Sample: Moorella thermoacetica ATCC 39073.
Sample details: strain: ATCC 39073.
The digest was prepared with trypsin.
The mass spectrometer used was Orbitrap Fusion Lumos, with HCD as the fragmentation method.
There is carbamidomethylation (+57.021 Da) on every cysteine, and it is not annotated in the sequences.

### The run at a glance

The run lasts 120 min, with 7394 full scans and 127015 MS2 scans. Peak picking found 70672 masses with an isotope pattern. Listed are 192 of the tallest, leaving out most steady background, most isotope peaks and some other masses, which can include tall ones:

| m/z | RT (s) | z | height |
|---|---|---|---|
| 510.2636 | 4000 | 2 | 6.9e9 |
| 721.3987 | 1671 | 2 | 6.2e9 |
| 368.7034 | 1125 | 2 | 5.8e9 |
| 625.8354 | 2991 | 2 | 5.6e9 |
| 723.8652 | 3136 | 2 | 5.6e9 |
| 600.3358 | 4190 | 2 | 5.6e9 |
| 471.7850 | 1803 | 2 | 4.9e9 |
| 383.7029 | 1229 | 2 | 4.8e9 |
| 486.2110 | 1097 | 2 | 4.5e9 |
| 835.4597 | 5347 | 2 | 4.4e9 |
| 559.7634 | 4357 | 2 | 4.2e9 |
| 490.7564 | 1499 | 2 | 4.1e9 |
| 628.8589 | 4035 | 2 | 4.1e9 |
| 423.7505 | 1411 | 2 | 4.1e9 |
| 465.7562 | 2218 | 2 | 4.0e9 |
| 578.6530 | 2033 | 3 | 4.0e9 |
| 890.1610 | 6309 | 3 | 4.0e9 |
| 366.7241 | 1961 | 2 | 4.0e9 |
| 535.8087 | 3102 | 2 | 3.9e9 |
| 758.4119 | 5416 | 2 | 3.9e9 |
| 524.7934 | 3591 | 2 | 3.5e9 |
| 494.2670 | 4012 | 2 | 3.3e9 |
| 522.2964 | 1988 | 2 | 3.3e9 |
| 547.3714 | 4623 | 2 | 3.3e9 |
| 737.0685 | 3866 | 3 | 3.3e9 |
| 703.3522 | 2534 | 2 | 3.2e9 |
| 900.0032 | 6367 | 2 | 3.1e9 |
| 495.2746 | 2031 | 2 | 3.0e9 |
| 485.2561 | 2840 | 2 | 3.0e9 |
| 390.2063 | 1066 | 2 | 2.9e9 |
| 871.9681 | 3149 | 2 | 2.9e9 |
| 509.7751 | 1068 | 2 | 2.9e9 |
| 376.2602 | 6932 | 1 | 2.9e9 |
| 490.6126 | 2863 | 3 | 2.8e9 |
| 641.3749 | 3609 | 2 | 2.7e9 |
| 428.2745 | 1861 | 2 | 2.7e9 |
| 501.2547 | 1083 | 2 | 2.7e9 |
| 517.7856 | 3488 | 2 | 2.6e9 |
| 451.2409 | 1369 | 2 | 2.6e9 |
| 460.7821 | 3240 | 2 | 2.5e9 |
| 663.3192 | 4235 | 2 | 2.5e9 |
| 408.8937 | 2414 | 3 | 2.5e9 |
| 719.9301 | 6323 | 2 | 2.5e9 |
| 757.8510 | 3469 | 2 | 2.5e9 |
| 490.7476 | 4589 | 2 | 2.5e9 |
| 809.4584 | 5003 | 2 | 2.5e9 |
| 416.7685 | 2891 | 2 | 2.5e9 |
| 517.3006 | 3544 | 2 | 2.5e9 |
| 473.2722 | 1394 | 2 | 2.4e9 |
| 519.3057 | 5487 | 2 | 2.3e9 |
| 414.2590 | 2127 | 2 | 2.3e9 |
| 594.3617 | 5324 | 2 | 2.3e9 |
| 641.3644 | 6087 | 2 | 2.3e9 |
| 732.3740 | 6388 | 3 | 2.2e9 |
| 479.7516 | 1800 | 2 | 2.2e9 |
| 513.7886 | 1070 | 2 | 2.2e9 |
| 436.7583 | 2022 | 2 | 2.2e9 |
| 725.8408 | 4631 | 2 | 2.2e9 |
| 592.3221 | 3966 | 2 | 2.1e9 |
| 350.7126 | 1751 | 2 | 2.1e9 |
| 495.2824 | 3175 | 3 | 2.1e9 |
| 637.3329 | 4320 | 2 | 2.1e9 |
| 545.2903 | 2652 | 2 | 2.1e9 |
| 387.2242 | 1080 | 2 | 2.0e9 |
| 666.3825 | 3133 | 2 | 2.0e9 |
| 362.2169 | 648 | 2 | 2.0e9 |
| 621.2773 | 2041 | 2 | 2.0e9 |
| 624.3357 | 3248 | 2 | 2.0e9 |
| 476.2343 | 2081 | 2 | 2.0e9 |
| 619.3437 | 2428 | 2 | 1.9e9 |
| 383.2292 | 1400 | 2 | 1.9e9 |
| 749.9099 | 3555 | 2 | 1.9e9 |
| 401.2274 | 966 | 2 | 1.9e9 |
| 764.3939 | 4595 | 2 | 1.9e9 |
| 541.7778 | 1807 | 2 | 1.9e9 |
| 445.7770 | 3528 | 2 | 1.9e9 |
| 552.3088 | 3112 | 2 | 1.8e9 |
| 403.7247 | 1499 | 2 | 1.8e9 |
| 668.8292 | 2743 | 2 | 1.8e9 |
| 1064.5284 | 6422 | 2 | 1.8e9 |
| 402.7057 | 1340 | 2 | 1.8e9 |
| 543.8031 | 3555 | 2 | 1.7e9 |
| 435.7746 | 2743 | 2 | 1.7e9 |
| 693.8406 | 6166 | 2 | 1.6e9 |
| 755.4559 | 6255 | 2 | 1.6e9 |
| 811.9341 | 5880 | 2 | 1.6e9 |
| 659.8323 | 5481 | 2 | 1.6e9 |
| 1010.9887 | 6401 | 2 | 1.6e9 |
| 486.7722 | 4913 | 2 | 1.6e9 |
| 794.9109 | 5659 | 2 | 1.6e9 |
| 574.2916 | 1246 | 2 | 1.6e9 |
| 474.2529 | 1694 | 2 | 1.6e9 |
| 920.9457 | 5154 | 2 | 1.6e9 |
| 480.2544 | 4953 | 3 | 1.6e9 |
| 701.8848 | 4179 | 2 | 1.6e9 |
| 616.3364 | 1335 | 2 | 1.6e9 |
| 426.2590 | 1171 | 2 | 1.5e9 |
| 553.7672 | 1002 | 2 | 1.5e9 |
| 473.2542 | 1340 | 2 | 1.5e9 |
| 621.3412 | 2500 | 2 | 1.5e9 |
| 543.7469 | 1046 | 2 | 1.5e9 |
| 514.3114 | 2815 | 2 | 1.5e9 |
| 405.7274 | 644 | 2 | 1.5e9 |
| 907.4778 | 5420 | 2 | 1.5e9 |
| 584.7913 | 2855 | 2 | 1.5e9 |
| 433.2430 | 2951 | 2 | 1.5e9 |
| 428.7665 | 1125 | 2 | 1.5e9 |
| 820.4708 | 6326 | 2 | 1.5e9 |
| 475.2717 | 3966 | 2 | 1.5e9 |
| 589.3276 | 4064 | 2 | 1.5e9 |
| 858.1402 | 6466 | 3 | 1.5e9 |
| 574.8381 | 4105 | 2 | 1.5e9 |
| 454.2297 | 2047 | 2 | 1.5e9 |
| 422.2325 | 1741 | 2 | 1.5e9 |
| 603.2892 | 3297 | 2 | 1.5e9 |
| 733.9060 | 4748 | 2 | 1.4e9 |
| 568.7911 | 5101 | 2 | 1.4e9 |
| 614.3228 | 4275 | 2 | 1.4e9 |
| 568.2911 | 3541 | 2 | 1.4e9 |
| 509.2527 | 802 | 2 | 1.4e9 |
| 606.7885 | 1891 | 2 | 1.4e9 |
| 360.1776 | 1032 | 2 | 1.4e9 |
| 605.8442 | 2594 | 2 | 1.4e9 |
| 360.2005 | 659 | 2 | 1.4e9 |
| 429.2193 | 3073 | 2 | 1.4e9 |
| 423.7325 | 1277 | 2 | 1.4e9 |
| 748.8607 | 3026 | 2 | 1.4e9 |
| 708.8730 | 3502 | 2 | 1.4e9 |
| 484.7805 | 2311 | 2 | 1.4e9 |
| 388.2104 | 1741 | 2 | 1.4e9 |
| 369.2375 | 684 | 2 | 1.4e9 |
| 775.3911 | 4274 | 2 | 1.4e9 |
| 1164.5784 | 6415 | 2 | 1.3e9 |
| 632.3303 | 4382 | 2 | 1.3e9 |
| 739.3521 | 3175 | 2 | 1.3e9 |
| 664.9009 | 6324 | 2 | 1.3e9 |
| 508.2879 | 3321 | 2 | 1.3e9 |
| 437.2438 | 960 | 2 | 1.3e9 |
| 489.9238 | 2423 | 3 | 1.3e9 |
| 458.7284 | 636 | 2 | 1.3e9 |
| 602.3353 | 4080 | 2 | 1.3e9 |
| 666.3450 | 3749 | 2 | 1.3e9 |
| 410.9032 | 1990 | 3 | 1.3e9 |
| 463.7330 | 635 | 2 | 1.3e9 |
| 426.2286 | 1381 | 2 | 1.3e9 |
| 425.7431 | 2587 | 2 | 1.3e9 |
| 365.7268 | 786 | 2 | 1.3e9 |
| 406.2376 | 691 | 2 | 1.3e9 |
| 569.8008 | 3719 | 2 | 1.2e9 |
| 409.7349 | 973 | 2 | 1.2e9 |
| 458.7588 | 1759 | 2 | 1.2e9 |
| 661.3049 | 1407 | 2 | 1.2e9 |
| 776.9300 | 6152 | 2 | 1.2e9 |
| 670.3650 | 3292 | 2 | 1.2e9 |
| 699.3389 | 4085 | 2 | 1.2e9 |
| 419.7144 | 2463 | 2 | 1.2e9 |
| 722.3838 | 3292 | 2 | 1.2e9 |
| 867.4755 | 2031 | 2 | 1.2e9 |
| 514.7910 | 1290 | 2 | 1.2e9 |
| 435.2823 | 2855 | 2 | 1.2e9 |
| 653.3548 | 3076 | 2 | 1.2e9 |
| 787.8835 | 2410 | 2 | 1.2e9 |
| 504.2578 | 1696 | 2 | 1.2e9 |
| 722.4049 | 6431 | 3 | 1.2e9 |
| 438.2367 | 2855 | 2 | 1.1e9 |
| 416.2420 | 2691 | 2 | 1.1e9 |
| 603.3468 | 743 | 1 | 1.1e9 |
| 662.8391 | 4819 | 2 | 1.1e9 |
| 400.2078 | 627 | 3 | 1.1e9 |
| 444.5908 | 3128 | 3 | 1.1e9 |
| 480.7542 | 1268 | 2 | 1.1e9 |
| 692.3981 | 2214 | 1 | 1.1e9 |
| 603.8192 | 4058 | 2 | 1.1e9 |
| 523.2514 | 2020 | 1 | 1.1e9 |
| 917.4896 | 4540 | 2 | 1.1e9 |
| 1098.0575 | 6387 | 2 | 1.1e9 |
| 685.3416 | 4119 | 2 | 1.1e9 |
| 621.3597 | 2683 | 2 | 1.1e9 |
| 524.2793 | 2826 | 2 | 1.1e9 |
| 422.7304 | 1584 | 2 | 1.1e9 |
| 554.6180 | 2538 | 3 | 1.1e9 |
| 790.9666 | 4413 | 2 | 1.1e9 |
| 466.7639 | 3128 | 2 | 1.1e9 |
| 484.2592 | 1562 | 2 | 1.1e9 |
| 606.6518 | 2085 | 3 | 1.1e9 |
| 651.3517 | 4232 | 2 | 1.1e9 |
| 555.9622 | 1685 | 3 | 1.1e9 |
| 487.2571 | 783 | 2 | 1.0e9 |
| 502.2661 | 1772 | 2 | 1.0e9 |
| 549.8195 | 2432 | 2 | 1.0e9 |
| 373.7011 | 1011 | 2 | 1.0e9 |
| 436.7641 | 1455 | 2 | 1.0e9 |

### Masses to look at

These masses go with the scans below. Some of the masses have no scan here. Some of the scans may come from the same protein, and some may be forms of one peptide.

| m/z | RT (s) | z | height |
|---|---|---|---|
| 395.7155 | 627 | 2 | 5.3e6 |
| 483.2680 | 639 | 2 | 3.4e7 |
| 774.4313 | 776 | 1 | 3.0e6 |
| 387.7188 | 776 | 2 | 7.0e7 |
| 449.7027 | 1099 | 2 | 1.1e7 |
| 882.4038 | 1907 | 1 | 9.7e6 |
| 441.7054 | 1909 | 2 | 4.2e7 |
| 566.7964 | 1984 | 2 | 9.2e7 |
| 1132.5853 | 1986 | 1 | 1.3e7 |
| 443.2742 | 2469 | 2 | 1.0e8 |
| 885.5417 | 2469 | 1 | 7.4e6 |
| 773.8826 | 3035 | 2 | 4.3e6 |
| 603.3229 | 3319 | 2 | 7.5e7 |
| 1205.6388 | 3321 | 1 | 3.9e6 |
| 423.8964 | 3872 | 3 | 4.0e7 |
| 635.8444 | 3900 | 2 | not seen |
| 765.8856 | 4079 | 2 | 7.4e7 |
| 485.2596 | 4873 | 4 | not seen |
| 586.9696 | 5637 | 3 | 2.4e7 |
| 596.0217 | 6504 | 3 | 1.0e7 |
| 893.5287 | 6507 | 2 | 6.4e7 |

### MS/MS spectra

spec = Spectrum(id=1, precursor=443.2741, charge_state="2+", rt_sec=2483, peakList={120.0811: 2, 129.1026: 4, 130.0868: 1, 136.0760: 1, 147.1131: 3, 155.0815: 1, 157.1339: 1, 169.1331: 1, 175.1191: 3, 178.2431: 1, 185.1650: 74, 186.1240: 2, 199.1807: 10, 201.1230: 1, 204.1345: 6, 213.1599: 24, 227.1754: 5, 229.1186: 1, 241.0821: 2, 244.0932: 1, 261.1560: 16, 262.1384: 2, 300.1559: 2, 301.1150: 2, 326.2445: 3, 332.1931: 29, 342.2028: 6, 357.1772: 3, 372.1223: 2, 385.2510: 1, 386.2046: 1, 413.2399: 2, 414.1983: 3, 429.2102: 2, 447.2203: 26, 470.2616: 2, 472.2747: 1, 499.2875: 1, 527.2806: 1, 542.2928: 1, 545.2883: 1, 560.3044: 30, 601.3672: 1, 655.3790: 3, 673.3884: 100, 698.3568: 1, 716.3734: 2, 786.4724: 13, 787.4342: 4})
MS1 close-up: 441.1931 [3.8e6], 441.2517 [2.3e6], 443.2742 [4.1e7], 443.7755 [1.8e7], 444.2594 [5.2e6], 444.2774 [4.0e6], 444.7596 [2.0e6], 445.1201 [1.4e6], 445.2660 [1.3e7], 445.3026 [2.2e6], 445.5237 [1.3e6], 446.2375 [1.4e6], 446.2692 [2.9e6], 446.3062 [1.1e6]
Best hit: VILLDAGGK
How sure: confident
Protein: CoA enzyme activase (Moth_1005, Q2RJR9)
Fragment ions:
| m/z | ion |
|---|---|
| 147.1131 | y1 |
| 204.1345 | y2 |
| 261.1560 | y3 |
| 332.1931 | y4 |
| 447.2203 | y5 |
| 560.3044 | y6 |
| 673.3884 | y7 |
| 786.4724 | y8 |
| 213.1599 | b2 |
| 326.2445 | b3 |
| 129.1026 | y1-H2O |
| 130.0868 | y1-NH3 |
| 186.1240 | y2-H2O |
| 429.2102 | y5-H2O |
| 542.2928 | y6-H2O |
| 655.3790 | y7-H2O |
| 185.1650 | a2 |
| 199.1807 | internal IL-CO |
| 201.1230 | internal LD-CO |
| 227.1754 | internal IL |
| 229.1186 | internal LD |
| 244.0932 | internal DAG |
| 300.1559 | internal LDA |
| 301.1150 | internal DAGG |
| 342.2028 | internal LLD |
| 357.1772 | internal LDAG |
| 413.2399 | internal LLDA |

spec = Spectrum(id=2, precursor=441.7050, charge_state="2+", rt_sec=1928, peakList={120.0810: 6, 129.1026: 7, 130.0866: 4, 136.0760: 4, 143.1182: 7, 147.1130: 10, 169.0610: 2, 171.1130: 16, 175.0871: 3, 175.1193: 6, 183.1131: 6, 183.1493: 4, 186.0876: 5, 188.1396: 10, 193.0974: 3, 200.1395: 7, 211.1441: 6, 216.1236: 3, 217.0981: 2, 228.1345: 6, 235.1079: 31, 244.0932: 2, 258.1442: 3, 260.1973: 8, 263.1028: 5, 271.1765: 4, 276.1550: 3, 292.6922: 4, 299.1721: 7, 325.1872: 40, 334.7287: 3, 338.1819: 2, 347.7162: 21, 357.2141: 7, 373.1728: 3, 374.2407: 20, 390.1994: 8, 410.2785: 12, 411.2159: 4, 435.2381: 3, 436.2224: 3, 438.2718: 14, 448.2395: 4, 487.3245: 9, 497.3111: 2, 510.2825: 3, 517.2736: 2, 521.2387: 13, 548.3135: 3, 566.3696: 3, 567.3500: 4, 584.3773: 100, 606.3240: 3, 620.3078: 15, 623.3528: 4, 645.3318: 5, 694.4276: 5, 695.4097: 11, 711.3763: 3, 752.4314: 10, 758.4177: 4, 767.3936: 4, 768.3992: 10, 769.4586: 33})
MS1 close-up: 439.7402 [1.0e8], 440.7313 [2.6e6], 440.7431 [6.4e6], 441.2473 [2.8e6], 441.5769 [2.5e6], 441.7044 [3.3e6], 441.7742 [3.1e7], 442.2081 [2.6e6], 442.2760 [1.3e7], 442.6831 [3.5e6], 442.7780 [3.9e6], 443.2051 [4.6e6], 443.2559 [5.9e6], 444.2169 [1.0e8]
Best hit: DFVMNEK
How sure: confident
Protein: CoA enzyme activase (Moth_1005, Q2RJR9)
Fragment ions:
| m/z | ion |
|---|---|
| 147.1130 | y1 |
| 276.1550 | y2 |
| 390.1994 | y3 |
| 521.2387 | y4 |
| 620.3078 | y5 |
| 263.1028 | b2 |
| 129.1026 | y1-H2O |
| 130.0866 | y1-NH3 |
| 258.1442 | y2-H2O |
| 373.1728 | y3-NH3 |
| 235.1079 | a2 |
| 120.0810 | Imm-F |
Probable second peptide in the scan: LGQPLNIK/2 at m/z 441.77, with b2 171.1130, y2 260.1973, b3 299.1721, y3 374.2407, y4 487.3245, y5 584.3773, b6 623.3528, y7 769.4586

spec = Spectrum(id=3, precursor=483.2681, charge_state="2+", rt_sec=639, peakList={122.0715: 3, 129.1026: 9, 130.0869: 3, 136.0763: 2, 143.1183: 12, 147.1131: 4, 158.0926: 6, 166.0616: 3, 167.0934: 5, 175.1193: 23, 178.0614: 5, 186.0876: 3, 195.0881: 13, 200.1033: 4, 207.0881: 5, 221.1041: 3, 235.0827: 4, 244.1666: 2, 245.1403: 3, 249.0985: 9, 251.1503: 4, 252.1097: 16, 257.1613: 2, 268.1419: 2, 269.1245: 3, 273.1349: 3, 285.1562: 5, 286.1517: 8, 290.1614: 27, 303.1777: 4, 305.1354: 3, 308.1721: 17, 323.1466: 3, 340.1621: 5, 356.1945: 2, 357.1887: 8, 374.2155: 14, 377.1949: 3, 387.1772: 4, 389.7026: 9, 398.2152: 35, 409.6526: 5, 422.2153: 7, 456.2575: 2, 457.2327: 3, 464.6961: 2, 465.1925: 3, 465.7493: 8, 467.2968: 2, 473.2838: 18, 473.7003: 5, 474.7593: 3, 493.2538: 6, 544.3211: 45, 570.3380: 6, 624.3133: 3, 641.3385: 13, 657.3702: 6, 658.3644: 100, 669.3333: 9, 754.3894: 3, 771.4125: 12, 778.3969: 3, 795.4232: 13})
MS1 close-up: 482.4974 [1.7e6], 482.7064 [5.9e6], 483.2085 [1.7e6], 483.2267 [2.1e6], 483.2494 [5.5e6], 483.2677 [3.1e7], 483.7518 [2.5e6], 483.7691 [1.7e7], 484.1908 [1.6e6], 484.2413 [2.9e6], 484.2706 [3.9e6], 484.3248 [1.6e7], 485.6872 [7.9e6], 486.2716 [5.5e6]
Best hit: GLHNAVAQR
How sure: confident
Protein: CoA enzyme activase (Moth_1005, Q2RJR9)
Fragment ions:
| m/z | ion |
|---|---|
| 175.1193 | y1 |
| 303.1777 | y2 |
| 374.2155 | y3 |
| 473.2838 | y4 |
| 544.3211 | y5 |
| 658.3644 | y6 |
| 795.4232 | y7 |
| 398.2152 | y7^2+ |
| 308.1721 | b3 |
| 422.2153 | b4 |
| 493.2538 | b5 |
| 158.0926 | y1-NH3 |
| 286.1517 | y2-NH3 |
| 357.1887 | y3-NH3 |
| 456.2575 | y4-NH3 |
| 641.3385 | y6-NH3 |
| 778.3969 | y7-NH3 |
| 389.7026 | y7-NH3^2+ |
| 290.1614 | b3-H2O |
| 143.1183 | a2 |
| 474.7593 | parent-NH3^2+ |
| 186.0876 | internal NA |
| 200.1033 | internal AQ |
| 251.1503 | internal LH |
| 252.1097 | internal HN |
| 285.1562 | internal NAV |
| 323.1466 | internal HNA |
| 356.1945 | internal NAVA |

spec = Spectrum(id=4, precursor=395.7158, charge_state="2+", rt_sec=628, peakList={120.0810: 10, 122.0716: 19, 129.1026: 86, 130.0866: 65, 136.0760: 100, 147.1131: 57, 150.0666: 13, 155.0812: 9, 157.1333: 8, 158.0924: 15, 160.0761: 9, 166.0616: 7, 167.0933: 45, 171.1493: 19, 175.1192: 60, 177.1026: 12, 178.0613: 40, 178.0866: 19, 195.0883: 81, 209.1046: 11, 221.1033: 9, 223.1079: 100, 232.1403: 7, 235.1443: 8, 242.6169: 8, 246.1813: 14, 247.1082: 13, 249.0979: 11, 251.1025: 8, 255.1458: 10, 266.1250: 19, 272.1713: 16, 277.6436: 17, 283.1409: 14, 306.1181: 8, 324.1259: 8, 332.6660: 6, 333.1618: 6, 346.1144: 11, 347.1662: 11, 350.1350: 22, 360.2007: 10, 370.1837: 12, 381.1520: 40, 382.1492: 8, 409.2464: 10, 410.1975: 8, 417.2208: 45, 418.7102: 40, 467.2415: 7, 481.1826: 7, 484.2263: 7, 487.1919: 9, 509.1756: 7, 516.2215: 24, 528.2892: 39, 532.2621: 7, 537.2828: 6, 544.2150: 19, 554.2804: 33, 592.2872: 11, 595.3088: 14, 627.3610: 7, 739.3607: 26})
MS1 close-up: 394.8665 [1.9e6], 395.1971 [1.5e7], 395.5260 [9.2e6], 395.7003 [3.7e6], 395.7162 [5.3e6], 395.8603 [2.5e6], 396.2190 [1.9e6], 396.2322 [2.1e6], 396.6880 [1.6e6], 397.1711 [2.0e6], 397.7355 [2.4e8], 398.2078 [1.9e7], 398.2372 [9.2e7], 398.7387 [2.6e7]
Best hit: VVAM[Oxidation]AQR
How sure: probable
Protein: CoA enzyme activase (Moth_1005, Q2RJR9)
Fragment ions:
| m/z | ion |
|---|---|
| 175.1192 | y1 |
| 592.2872 | y5 |
| 417.2208 | b4 |
| 158.0924 | y1-NH3 |
| 528.2892 | y5-CH4SO |
| 627.3610 | y6-CH4SO |
| 171.1493 | a2 |

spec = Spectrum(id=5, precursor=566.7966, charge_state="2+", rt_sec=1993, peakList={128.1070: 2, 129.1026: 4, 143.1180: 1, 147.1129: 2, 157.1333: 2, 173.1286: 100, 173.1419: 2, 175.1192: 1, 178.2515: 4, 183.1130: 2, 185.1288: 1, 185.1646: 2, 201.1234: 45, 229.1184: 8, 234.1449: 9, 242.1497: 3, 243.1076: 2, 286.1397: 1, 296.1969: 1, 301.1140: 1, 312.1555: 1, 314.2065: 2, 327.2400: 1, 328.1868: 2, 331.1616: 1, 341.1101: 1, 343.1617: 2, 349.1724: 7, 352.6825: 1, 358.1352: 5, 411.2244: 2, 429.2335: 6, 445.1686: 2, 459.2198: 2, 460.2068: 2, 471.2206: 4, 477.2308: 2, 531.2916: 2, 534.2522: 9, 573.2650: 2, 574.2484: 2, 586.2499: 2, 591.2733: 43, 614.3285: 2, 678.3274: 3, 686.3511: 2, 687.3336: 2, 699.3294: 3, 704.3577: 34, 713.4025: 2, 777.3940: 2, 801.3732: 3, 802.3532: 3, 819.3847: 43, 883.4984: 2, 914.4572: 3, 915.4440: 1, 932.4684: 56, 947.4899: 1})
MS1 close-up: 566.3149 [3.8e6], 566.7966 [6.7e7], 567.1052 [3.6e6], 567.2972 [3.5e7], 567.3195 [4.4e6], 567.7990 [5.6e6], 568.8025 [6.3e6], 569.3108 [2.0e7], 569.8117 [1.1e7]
Best hit: TVIDIGGQDSK
How sure: confident
Protein: CoA enzyme activase (Moth_1005, Q2RJR9)
Fragment ions:
| m/z | ion |
|---|---|
| 147.1129 | y1 |
| 234.1449 | y2 |
| 349.1724 | y3 |
| 477.2308 | y4 |
| 534.2522 | y5 |
| 591.2733 | y6 |
| 704.3577 | y7 |
| 352.6825 | y7^2+ |
| 819.3847 | y8 |
| 932.4684 | y9 |
| 201.1234 | b2 |
| 314.2065 | b3 |
| 429.2335 | b4 |
| 129.1026 | y1-H2O |
| 331.1616 | y3-H2O |
| 459.2198 | y4-H2O |
| 460.2068 | y4-NH3 |
| 573.2650 | y6-H2O |
| 574.2484 | y6-NH3 |
| 686.3511 | y7-H2O |
| 687.3336 | y7-NH3 |
| 801.3732 | y8-H2O |
| 802.3532 | y8-NH3 |
| 914.4572 | y9-H2O |
| 915.4440 | y9-NH3 |
| 183.1130 | b2-H2O |
| 296.1969 | b3-H2O |
| 411.2244 | b4-H2O |
| 173.1286 | a2 |
| 229.1184 | internal ID |
| 243.1076 | internal GGQ |
| 286.1397 | internal DIG |
| 301.1140 | internal GQD |
| 328.1868 | internal VID |
| 343.1617 | internal DIGG |
| 358.1352 | internal GGQD |

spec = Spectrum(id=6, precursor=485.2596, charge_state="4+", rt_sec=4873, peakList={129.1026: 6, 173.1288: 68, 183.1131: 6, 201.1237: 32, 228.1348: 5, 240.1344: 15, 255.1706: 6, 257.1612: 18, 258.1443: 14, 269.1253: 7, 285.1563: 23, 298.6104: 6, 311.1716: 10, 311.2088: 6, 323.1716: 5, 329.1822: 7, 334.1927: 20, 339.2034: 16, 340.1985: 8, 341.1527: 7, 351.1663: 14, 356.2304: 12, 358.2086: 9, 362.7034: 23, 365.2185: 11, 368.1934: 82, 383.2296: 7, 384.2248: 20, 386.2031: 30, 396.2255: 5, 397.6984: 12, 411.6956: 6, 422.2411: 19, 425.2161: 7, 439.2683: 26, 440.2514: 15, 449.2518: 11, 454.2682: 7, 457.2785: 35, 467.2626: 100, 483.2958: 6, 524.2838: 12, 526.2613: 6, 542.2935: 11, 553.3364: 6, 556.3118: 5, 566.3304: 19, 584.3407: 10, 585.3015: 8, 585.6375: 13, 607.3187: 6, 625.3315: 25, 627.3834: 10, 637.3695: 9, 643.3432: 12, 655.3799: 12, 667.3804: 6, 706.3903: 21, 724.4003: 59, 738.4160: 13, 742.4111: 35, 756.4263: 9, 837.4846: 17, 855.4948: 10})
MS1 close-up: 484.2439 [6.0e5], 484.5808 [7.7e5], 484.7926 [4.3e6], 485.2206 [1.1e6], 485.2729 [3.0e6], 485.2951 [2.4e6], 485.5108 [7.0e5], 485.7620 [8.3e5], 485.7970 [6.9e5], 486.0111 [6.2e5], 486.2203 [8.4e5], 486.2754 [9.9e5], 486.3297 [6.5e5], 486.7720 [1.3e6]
Best hit: unassigned

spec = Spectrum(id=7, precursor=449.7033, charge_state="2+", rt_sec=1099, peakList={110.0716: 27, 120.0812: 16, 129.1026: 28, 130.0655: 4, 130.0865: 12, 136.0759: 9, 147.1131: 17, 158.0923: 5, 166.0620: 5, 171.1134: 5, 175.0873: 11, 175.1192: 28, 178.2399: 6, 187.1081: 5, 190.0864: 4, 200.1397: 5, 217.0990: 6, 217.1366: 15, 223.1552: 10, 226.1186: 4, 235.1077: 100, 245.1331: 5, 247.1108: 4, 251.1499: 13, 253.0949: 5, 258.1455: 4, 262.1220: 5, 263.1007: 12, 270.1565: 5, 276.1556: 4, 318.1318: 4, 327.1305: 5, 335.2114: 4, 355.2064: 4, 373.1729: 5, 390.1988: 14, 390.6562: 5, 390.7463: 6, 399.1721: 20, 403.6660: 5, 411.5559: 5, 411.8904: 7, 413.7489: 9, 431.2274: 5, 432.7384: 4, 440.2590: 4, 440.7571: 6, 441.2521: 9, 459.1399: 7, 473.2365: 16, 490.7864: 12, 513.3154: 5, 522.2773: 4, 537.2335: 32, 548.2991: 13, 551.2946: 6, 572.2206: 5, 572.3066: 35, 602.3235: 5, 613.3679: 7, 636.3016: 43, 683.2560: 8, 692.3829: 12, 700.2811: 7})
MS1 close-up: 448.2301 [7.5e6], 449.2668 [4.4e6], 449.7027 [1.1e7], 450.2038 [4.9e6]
Compared with scan 2, this peptide measures about 16.00 Da heavier. Shared peaks include scan 2's b2, y1, y2 and y3. Shifted by that mass: scan 2's y4 to 537.2335, y5 to 636.3016.
Best hit: DFVM[Oxidation]NEK
How sure: confident
Protein: CoA enzyme activase (Moth_1005, Q2RJR9)
Fragment ions:
| m/z | ion |
|---|---|
| 147.1131 | y1 |
| 276.1556 | y2 |
| 390.1988 | y3 |
| 537.2335 | y4 |
| 636.3016 | y5 |
| 263.1007 | b2 |
| 129.1026 | y1-H2O |
| 130.0865 | y1-NH3 |
| 258.1455 | y2-H2O |
| 373.1729 | y3-NH3 |
| 473.2365 | y4-CH4SO |
| 572.3066 | y5-CH4SO |
| 235.1077 | a2 |
| 120.0812 | Imm-F |

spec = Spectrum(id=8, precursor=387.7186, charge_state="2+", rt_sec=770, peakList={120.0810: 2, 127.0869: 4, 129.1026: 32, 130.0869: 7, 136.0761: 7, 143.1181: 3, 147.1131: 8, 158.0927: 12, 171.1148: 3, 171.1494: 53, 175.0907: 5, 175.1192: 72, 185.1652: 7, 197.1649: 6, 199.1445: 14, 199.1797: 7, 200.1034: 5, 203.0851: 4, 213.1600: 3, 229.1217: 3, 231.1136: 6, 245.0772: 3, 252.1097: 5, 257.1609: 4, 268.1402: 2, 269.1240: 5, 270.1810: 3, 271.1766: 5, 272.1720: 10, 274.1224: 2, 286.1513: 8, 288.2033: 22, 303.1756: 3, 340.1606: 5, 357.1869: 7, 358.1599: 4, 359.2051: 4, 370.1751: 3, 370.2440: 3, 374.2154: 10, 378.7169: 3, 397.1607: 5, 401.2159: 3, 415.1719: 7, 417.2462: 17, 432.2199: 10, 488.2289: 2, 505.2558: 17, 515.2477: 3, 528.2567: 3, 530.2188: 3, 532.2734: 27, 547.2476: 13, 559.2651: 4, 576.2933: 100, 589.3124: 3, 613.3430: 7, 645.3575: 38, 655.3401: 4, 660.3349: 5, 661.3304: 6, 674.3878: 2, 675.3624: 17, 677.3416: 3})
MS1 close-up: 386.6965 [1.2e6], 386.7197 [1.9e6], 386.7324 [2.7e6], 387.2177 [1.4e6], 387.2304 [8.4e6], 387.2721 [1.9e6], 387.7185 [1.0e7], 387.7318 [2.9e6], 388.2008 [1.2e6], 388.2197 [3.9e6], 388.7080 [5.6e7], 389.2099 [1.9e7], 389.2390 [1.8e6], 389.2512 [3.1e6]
Best hit: VVAMAQR
How sure: confident
Protein: CoA enzyme activase (Moth_1005, Q2RJR9)
Fragment ions:
| m/z | ion |
|---|---|
| 175.1192 | y1 |
| 303.1756 | y2 |
| 374.2154 | y3 |
| 505.2558 | y4 |
| 576.2933 | y5 |
| 675.3624 | y6 |
| 199.1445 | b2 |
| 270.1810 | b3 |
| 158.0927 | y1-NH3 |
| 286.1513 | y2-NH3 |
| 357.1869 | y3-NH3 |
| 488.2289 | y4-NH3 |
| 559.2651 | y5-NH3 |
| 171.1494 | a2 |
| 378.7169 | parent-H2O^2+ |
| 143.1181 | internal VA-CO |
| 171.1148 | internal VA |
| 175.0907 | internal AM-CO |
| 200.1034 | internal AQ |
| 203.0851 | internal AM |
| 274.1224 | internal AMA |

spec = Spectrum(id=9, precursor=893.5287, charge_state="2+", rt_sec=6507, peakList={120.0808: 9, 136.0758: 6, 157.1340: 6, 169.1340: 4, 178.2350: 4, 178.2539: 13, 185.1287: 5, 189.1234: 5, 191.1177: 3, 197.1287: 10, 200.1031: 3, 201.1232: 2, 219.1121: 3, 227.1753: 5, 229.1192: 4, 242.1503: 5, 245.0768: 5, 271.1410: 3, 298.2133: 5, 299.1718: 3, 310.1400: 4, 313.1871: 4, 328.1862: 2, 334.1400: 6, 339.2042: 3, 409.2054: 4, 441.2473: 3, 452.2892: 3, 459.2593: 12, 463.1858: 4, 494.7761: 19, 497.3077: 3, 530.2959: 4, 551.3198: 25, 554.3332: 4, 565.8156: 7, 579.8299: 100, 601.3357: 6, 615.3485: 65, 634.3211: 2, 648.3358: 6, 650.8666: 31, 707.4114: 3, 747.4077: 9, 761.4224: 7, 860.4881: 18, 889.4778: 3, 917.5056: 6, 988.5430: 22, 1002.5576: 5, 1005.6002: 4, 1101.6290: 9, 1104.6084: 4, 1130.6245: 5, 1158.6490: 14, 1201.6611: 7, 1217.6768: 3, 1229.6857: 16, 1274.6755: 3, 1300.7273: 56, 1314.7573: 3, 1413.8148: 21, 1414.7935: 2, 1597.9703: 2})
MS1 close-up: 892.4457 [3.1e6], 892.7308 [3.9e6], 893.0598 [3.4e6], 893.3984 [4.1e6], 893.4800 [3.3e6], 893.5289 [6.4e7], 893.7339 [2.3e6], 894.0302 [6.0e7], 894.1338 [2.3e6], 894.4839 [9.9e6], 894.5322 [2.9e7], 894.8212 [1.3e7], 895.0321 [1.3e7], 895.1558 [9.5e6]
Best hit: VPPDPQIIGALGAALLAIG
How sure: probable
Close rivals: PVPDPQIIGALGAALLAIG, unlikely
The order of two neighbouring residues is in doubt.
Protein: CoA enzyme activase (Moth_1005, Q2RJR9)
Fragment ions, taking the likeliest candidate:
| m/z | ion |
|---|---|
| 189.1234 | y2 |
| 197.1287 | b2 |
| 409.2054 | b4 |
| 634.3211 | b6 |
| 747.4077 | b7 |
| 860.4881 | b8 |
| 917.5056 | b9 |
| 988.5430 | b10 |
| 1101.6290 | b11 |
| 1158.6490 | b12 |
| 1229.6857 | b13 |
| 1300.7273 | b14 |
| 1413.8148 | b15 |
| 242.1503 | y3-H2O |
| 169.1340 | a2 |
| 200.1031 | internal GAA |
| 298.2133 | internal ALL |
| 299.1718 | internal GALG |
| 310.1400 | internal PPD |
| 313.1871 | internal ALGA |
| 339.2042 | internal PQI |
| 452.2892 | internal PQII |
| 648.3358 | internal PPDPQI |

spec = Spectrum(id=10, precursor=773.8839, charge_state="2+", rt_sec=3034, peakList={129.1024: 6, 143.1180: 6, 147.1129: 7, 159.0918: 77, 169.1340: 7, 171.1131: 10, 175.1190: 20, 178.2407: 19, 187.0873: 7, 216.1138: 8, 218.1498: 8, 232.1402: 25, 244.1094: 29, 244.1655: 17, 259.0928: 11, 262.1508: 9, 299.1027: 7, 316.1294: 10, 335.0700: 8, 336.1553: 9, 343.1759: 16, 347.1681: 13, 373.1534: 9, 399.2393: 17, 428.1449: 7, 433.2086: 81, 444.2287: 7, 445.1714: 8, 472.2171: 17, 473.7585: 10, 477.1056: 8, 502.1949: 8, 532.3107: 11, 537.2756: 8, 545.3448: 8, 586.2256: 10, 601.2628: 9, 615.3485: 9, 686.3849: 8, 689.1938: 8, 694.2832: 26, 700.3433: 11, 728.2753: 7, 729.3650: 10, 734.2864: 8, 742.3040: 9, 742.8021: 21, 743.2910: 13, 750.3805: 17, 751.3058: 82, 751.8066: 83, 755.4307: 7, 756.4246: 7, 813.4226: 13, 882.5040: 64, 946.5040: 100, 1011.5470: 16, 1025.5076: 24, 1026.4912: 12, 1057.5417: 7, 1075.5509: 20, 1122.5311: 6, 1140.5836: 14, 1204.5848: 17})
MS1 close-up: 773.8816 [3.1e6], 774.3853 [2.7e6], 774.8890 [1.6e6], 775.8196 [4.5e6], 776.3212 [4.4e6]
Best hit: VGWEEPVAM[Oxidation]TGGVAK
How sure: confident
Protein: CoA enzyme activase (Moth_1005, Q2RJR9)
Fragment ions:
| m/z | ion |
|---|---|
| 147.1129 | y1 |
| 218.1498 | y2 |
| 532.3107 | y6 |
| 750.3805 | y8 |
| 946.5040 | y10 |
| 473.7585 | y10^2+ |
| 1075.5509 | y11 |
| 1204.5848 | y12 |
| 343.1759 | b3 |
| 472.2171 | b4 |
| 601.2628 | b5 |
| 615.3485 | y7-CH4SO |
| 686.3849 | y8-CH4SO |
| 882.5040 | y10-CH4SO |
| 1011.5470 | y11-CH4SO |
| 1057.5417 | y11-H2O |
| 1140.5836 | y12-CH4SO |
| 129.1024 | a2 |
| 373.1534 | internal GWE |
| 445.1714 | internal WEE |
| 502.1949 | internal GWEE |
| 159.0918 | Imm-W |

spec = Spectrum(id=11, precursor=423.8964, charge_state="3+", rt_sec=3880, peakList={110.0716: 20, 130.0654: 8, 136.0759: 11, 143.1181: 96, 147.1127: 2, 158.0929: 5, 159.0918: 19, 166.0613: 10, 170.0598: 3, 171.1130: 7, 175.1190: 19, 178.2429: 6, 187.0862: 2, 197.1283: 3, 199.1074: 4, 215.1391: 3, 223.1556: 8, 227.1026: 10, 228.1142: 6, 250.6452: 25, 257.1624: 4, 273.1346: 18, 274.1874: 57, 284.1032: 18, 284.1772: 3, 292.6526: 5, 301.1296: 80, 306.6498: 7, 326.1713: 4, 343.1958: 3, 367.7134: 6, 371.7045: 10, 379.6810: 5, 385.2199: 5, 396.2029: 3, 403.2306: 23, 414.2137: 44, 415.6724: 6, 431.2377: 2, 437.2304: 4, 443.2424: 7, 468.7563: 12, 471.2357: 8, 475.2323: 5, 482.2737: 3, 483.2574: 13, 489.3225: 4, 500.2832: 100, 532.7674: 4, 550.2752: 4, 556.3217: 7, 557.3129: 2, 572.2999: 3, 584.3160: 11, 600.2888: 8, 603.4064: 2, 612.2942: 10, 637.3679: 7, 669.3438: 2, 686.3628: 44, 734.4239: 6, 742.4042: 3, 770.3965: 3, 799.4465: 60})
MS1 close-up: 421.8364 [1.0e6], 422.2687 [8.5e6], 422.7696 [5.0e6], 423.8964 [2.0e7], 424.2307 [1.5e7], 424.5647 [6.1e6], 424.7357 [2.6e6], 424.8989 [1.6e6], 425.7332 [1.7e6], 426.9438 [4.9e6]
Best hit: GIYHLWPEVR
How sure: confident
Protein: CoA enzyme activase (Moth_1005, Q2RJR9)
Fragment ions:
| m/z | ion |
|---|---|
| 175.1190 | y1 |
| 274.1874 | y2 |
| 403.2306 | y3 |
| 500.2832 | y4 |
| 250.6452 | y4^2+ |
| 686.3628 | y5 |
| 799.4465 | y6 |
| 468.7563 | y7^2+ |
| 171.1130 | b2 |
| 471.2357 | b4 |
| 584.3160 | b5 |
| 770.3965 | b6 |
| 158.0929 | y1-NH3 |
| 257.1624 | y2-NH3 |
| 385.2199 | y3-H2O |
| 482.2737 | y4-H2O |
| 483.2574 | y4-NH3 |
| 143.1181 | a2 |
| 443.2424 | a4 |
| 556.3217 | a5 |
| 742.4042 | a6 |
| 199.1074 | internal PE-CO |
| 227.1026 | internal PE |
| 273.1346 | internal YH-CO |
| 301.1296 | internal YH |
| 326.1713 | internal PEV |
| 414.2137 | internal IYH |
| 437.2304 | internal HLW |
| 600.2888 | internal YHLW |
| 110.0716 | Imm-H |
| 136.0759 | Imm-Y |
| 159.0918 | Imm-W |

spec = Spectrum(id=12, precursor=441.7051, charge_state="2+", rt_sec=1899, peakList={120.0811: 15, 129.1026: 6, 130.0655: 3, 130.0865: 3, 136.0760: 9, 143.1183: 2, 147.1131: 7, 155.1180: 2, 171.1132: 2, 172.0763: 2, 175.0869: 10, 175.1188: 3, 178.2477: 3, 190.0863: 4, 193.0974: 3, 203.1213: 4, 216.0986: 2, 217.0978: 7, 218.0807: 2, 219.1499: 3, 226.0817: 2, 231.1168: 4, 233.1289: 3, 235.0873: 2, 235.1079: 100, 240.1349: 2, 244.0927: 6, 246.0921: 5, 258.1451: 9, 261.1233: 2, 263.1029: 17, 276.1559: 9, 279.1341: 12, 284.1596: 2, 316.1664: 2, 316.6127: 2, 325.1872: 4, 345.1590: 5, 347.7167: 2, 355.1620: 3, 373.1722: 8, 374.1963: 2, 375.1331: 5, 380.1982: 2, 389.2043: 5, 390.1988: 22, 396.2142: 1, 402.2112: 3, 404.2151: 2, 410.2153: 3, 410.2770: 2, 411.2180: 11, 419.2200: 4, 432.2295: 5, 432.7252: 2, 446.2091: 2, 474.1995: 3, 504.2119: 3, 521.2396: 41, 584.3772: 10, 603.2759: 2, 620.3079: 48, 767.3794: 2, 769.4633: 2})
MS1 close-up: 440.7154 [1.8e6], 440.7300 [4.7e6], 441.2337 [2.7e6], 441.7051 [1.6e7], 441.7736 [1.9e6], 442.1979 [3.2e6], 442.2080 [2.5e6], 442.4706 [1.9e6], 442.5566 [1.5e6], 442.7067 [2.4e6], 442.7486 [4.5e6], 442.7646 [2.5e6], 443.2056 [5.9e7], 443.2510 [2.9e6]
Same precursor as scan 2 and at about the same time. Recurring here: scan 2's b2, y1, y2, y3, y4 and y5.
Best hit: DFVMNEK
How sure: confident
Protein: CoA enzyme activase (Moth_1005, Q2RJR9)
Fragment ions:
| m/z | ion |
|---|---|
| 147.1131 | y1 |
| 276.1559 | y2 |
| 390.1988 | y3 |
| 521.2396 | y4 |
| 261.1233 | y4^2+ |
| 620.3079 | y5 |
| 767.3794 | y6 |
| 263.1029 | b2 |
| 129.1026 | y1-H2O |
| 130.0865 | y1-NH3 |
| 258.1451 | y2-H2O |
| 373.1722 | y3-NH3 |
| 504.2119 | y4-NH3 |
| 603.2759 | y5-NH3 |
| 235.1079 | a2 |
| 203.1213 | internal VM-CO |
| 216.0986 | internal NE-CO |
| 226.0817 | internal NE-H2O |
| 231.1168 | internal VM |
| 244.0927 | internal NE |
| 246.0921 | internal MN |
| 345.1590 | internal VMN |
| 375.1331 | internal MNE |
| 474.1995 | internal VMNE |
| 120.0811 | Imm-F |

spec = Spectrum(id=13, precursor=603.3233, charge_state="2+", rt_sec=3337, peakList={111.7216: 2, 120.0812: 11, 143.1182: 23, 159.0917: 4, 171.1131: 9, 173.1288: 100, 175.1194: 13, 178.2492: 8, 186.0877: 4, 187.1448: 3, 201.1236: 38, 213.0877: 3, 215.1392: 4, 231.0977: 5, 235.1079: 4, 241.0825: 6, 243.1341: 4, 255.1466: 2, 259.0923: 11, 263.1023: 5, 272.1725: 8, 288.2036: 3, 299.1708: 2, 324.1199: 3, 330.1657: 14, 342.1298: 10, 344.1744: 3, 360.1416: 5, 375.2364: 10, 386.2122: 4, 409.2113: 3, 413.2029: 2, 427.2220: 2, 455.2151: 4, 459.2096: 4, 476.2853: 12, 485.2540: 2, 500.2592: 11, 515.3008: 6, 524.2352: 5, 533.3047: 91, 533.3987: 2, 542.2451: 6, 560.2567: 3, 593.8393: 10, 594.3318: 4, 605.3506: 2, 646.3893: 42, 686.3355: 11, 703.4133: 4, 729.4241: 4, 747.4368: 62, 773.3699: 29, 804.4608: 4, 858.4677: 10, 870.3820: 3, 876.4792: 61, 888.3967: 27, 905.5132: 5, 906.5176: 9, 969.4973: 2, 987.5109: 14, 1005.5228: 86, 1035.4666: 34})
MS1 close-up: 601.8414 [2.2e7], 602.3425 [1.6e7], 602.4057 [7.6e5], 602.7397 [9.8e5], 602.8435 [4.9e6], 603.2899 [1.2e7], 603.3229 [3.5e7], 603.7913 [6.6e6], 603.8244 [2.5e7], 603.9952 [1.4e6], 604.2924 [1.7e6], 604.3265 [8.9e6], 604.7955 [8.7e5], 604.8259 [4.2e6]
Best hit: SLEETLGTSIR
How sure: confident
Protein: CoA enzyme activase (Moth_1005, Q2RJR9)
Fragment ions:
| m/z | ion |
|---|---|
| 175.1194 | y1 |
| 288.2036 | y2 |
| 375.2364 | y3 |
| 476.2853 | y4 |
| 533.3047 | y5 |
| 646.3893 | y6 |
| 747.4368 | y7 |
| 876.4792 | y8 |
| 1005.5228 | y9 |
| 201.1236 | b2 |
| 330.1657 | b3 |
| 459.2096 | b4 |
| 560.2567 | b5 |
| 729.4241 | y7-H2O |
| 858.4677 | y8-H2O |
| 987.5109 | y9-H2O |
| 542.2451 | b5-H2O |
| 173.1288 | a2 |
| 187.1448 | internal TL-CO |
| 213.0877 | internal ET-H2O |
| 215.1392 | internal TL |
| 231.0977 | internal ET |
| 241.0825 | internal EE-H2O |
| 243.1341 | internal LE |
| 259.0923 | internal EE |
| 342.1298 | internal EET-H2O |
| 360.1416 | internal EET |
Probable second peptide in the scan: AVFDSWNNPR/2 at m/z 603.29, with b2 171.1131, y2 272.1725, y3 386.2122, y4 500.2592, y5 686.3355, y6 773.3699, y7 888.3967, y8 1035.4666

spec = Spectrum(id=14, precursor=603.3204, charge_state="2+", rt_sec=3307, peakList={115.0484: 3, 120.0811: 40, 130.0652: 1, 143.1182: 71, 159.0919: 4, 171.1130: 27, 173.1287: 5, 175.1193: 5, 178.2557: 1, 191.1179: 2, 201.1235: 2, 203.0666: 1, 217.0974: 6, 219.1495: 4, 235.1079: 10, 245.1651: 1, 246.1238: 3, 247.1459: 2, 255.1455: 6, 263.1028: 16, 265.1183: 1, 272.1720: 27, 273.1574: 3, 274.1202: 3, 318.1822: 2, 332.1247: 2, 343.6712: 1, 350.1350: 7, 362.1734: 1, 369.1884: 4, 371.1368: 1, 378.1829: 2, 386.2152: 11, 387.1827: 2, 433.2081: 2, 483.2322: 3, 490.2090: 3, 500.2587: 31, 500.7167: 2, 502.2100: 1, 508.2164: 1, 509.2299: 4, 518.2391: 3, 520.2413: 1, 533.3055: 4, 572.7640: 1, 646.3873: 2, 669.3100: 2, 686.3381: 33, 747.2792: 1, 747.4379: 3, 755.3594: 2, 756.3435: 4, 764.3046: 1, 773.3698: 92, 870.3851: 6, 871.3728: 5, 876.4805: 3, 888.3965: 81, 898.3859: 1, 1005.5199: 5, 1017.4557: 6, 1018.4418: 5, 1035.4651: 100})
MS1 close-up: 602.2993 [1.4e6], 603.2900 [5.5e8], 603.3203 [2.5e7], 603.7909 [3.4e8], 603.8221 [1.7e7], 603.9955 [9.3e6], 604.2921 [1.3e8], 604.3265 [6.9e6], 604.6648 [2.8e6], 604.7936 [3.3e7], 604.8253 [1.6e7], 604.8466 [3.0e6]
The same precursor as scan 13 and at about the same time. The peaks in common include that scan's b2, y1, y5, y6, y7, y8 and y9.
Best hit: SLEETLGTSIR
How sure: probable
Protein: CoA enzyme activase (Moth_1005, Q2RJR9)
Fragment ions:
| m/z | ion |
|---|---|
| 175.1193 | y1 |
| 533.3055 | y5 |
| 646.3873 | y6 |
| 747.4379 | y7 |
| 876.4805 | y8 |
| 1005.5199 | y9 |
| 201.1235 | b2 |
| 173.1287 | a2 |
Probable second peptide in the scan: AVFDSWNNPR/2 at m/z 603.29, with b2 171.1130, y2 272.1720, b3 318.1822, y3 386.2152, b4 433.2081, y4 500.2587, b5 520.2413, y5 686.3381, y6 773.3698, y7 888.3965, y8 1035.4651

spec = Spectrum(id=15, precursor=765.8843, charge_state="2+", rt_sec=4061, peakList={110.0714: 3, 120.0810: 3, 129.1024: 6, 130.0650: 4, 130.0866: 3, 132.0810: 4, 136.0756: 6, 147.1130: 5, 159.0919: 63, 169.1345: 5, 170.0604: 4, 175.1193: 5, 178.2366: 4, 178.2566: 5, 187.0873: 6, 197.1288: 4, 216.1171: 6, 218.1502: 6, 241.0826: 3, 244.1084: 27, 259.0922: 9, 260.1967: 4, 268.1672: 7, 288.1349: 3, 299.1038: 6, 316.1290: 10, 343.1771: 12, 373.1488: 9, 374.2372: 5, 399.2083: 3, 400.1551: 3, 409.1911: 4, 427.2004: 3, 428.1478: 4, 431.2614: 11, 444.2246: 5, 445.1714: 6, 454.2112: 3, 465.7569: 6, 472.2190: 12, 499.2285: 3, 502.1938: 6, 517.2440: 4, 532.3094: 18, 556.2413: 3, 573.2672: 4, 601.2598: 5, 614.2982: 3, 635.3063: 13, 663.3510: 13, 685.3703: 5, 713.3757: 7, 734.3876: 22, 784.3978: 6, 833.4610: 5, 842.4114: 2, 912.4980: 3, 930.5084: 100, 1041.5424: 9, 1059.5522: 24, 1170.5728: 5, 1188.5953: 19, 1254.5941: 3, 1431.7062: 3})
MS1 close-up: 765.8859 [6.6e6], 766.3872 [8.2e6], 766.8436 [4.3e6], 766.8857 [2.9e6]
Against scan 10, this peptide measures about 16.00 Da lighter. Shared peaks include scan 10's b3, b4, b5, y1, y2 and y6. Shifted by that mass, divided by the ion's charge: that scan's y8 to 734.3876, y10 to 930.5084, y10^2+ to 465.7569, y11 to 1059.5522, y12 to 1188.5953.
Best hit: VGWEEPVAMTGGVAK
How sure: confident
Protein: CoA enzyme activase (Moth_1005, Q2RJR9)
Fragment ions:
| m/z | ion |
|---|---|
| 147.1130 | y1 |
| 218.1502 | y2 |
| 374.2372 | y4 |
| 431.2614 | y5 |
| 532.3094 | y6 |
| 663.3510 | y7 |
| 734.3876 | y8 |
| 833.4610 | y9 |
| 930.5084 | y10 |
| 465.7569 | y10^2+ |
| 1059.5522 | y11 |
| 1188.5953 | y12 |
| 1431.7062 | y14 |
| 343.1771 | b3 |
| 472.2190 | b4 |
| 601.2598 | b5 |
| 130.0866 | y1-NH3 |
| 912.4980 | y10-H2O |
| 1041.5424 | y11-H2O |
| 454.2112 | b4-H2O |
| 129.1024 | a2 |
| 444.2246 | a4 |
| 573.2672 | a5 |
| 169.1345 | internal PV-CO |
| 197.1288 | internal PV |
| 241.0826 | internal EE-H2O |
| 244.1084 | internal GW |
| 259.0922 | internal EE |
| 268.1672 | internal PVA |
| 288.1349 | internal WE-CO |
| 316.1290 | internal WE |
| 373.1488 | internal GWE |
| 399.2083 | internal PVAM |
| 445.1714 | internal WEE |
| 502.1938 | internal GWEE |
| 159.0919 | Imm-W |

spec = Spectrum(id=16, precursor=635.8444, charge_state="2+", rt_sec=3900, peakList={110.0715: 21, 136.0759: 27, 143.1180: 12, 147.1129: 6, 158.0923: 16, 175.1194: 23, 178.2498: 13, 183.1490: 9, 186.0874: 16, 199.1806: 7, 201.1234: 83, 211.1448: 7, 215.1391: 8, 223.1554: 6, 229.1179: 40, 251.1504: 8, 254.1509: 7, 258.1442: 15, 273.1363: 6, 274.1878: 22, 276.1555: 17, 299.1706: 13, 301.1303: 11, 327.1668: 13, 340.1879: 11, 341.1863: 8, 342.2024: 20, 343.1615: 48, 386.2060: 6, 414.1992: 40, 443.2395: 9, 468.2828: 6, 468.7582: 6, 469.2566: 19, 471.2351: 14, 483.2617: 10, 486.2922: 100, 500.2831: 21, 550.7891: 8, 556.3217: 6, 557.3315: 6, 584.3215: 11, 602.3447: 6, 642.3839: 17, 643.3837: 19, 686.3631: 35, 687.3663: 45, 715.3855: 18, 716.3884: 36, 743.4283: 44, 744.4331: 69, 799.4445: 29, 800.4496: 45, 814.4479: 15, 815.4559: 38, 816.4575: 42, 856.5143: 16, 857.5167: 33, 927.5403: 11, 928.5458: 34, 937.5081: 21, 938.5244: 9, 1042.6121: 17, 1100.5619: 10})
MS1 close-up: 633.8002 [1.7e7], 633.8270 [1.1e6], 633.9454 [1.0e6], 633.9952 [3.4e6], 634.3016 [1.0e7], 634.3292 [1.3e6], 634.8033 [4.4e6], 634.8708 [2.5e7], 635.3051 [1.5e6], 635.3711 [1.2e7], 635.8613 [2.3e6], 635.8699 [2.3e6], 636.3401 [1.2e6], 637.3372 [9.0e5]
Best hit: GIYHLWPEVR at M+1
How sure: confident
Protein: CoA enzyme activase (Moth_1005, Q2RJR9)
Fragment ions:
| m/z | ion |
|---|---|
| 175.1194 | y1 |
| 274.1878 | y2 |
| 500.2831 | y4 |
| 686.3631 | y5 |
| 799.4445 | y6 |
| 468.7582 | y7^2+ |
| 471.2351 | b4 |
| 584.3215 | b5 |
| 158.0923 | y1-NH3 |
| 386.2060 | y3-NH3 |
| 483.2617 | y4-NH3 |
| 143.1180 | a2 |
| 443.2395 | a4 |
| 556.3217 | a5 |
| 110.0715 | Imm-H |
| 136.0759 | Imm-Y |
| 469.2566 | y7^2+ iso1 |
| 687.3663 | y5 iso1 |
| 800.4496 | y6 iso1 |

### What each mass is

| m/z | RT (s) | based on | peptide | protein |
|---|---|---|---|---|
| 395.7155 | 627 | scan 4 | VVAM[Oxidation]AQR | CoA enzyme activase (Q2RJR9) |
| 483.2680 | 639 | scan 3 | GLHNAVAQR | CoA enzyme activase (Q2RJR9) |
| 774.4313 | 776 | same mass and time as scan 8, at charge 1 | VVAMAQR | CoA enzyme activase (Q2RJR9) |
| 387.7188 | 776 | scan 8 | VVAMAQR | CoA enzyme activase (Q2RJR9) |
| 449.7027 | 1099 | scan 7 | DFVM[Oxidation]NEK | CoA enzyme activase (Q2RJR9) |
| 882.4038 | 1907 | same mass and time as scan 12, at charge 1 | DFVMNEK | CoA enzyme activase (Q2RJR9) |
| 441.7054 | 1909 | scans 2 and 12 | DFVMNEK | CoA enzyme activase (Q2RJR9) |
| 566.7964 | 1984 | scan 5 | TVIDIGGQDSK | CoA enzyme activase (Q2RJR9) |
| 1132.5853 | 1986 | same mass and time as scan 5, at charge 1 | TVIDIGGQDSK | CoA enzyme activase (Q2RJR9) |
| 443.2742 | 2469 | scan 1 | VILLDAGGK | CoA enzyme activase (Q2RJR9) |
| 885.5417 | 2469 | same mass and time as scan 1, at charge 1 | VILLDAGGK | CoA enzyme activase (Q2RJR9) |
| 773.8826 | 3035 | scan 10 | VGWEEPVAM[Oxidation]TGGVAK | CoA enzyme activase (Q2RJR9) |
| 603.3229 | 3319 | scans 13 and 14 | SLEETLGTSIR | CoA enzyme activase (Q2RJR9) |
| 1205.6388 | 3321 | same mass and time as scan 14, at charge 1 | SLEETLGTSIR | CoA enzyme activase (Q2RJR9) |
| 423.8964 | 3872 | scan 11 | GIYHLWPEVR | CoA enzyme activase (Q2RJR9) |
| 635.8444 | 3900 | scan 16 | GIYHLWPEVR at M+1 | CoA enzyme activase (Q2RJR9) |
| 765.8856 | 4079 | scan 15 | VGWEEPVAMTGGVAK | CoA enzyme activase (Q2RJR9) |
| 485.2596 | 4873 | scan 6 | unknown | - |
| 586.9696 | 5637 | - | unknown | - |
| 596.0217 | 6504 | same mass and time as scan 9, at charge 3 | VPPDPQIIGALGAALLAIG | CoA enzyme activase (Q2RJR9) |
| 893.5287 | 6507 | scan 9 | VPPDPQIIGALGAALLAIG | CoA enzyme activase (Q2RJR9) |

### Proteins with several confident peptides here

- Scans 1, 2, 3, 4, 5, 7, 8, 9, 10, 11, 12, 13, 14, 15 and 16: 9 peptides of CoA enzyme activase (Moth_1005, Q2RJR9). These scans cover residues 87-116, 119-125, 189-219 and 226-255 of its 255 residues.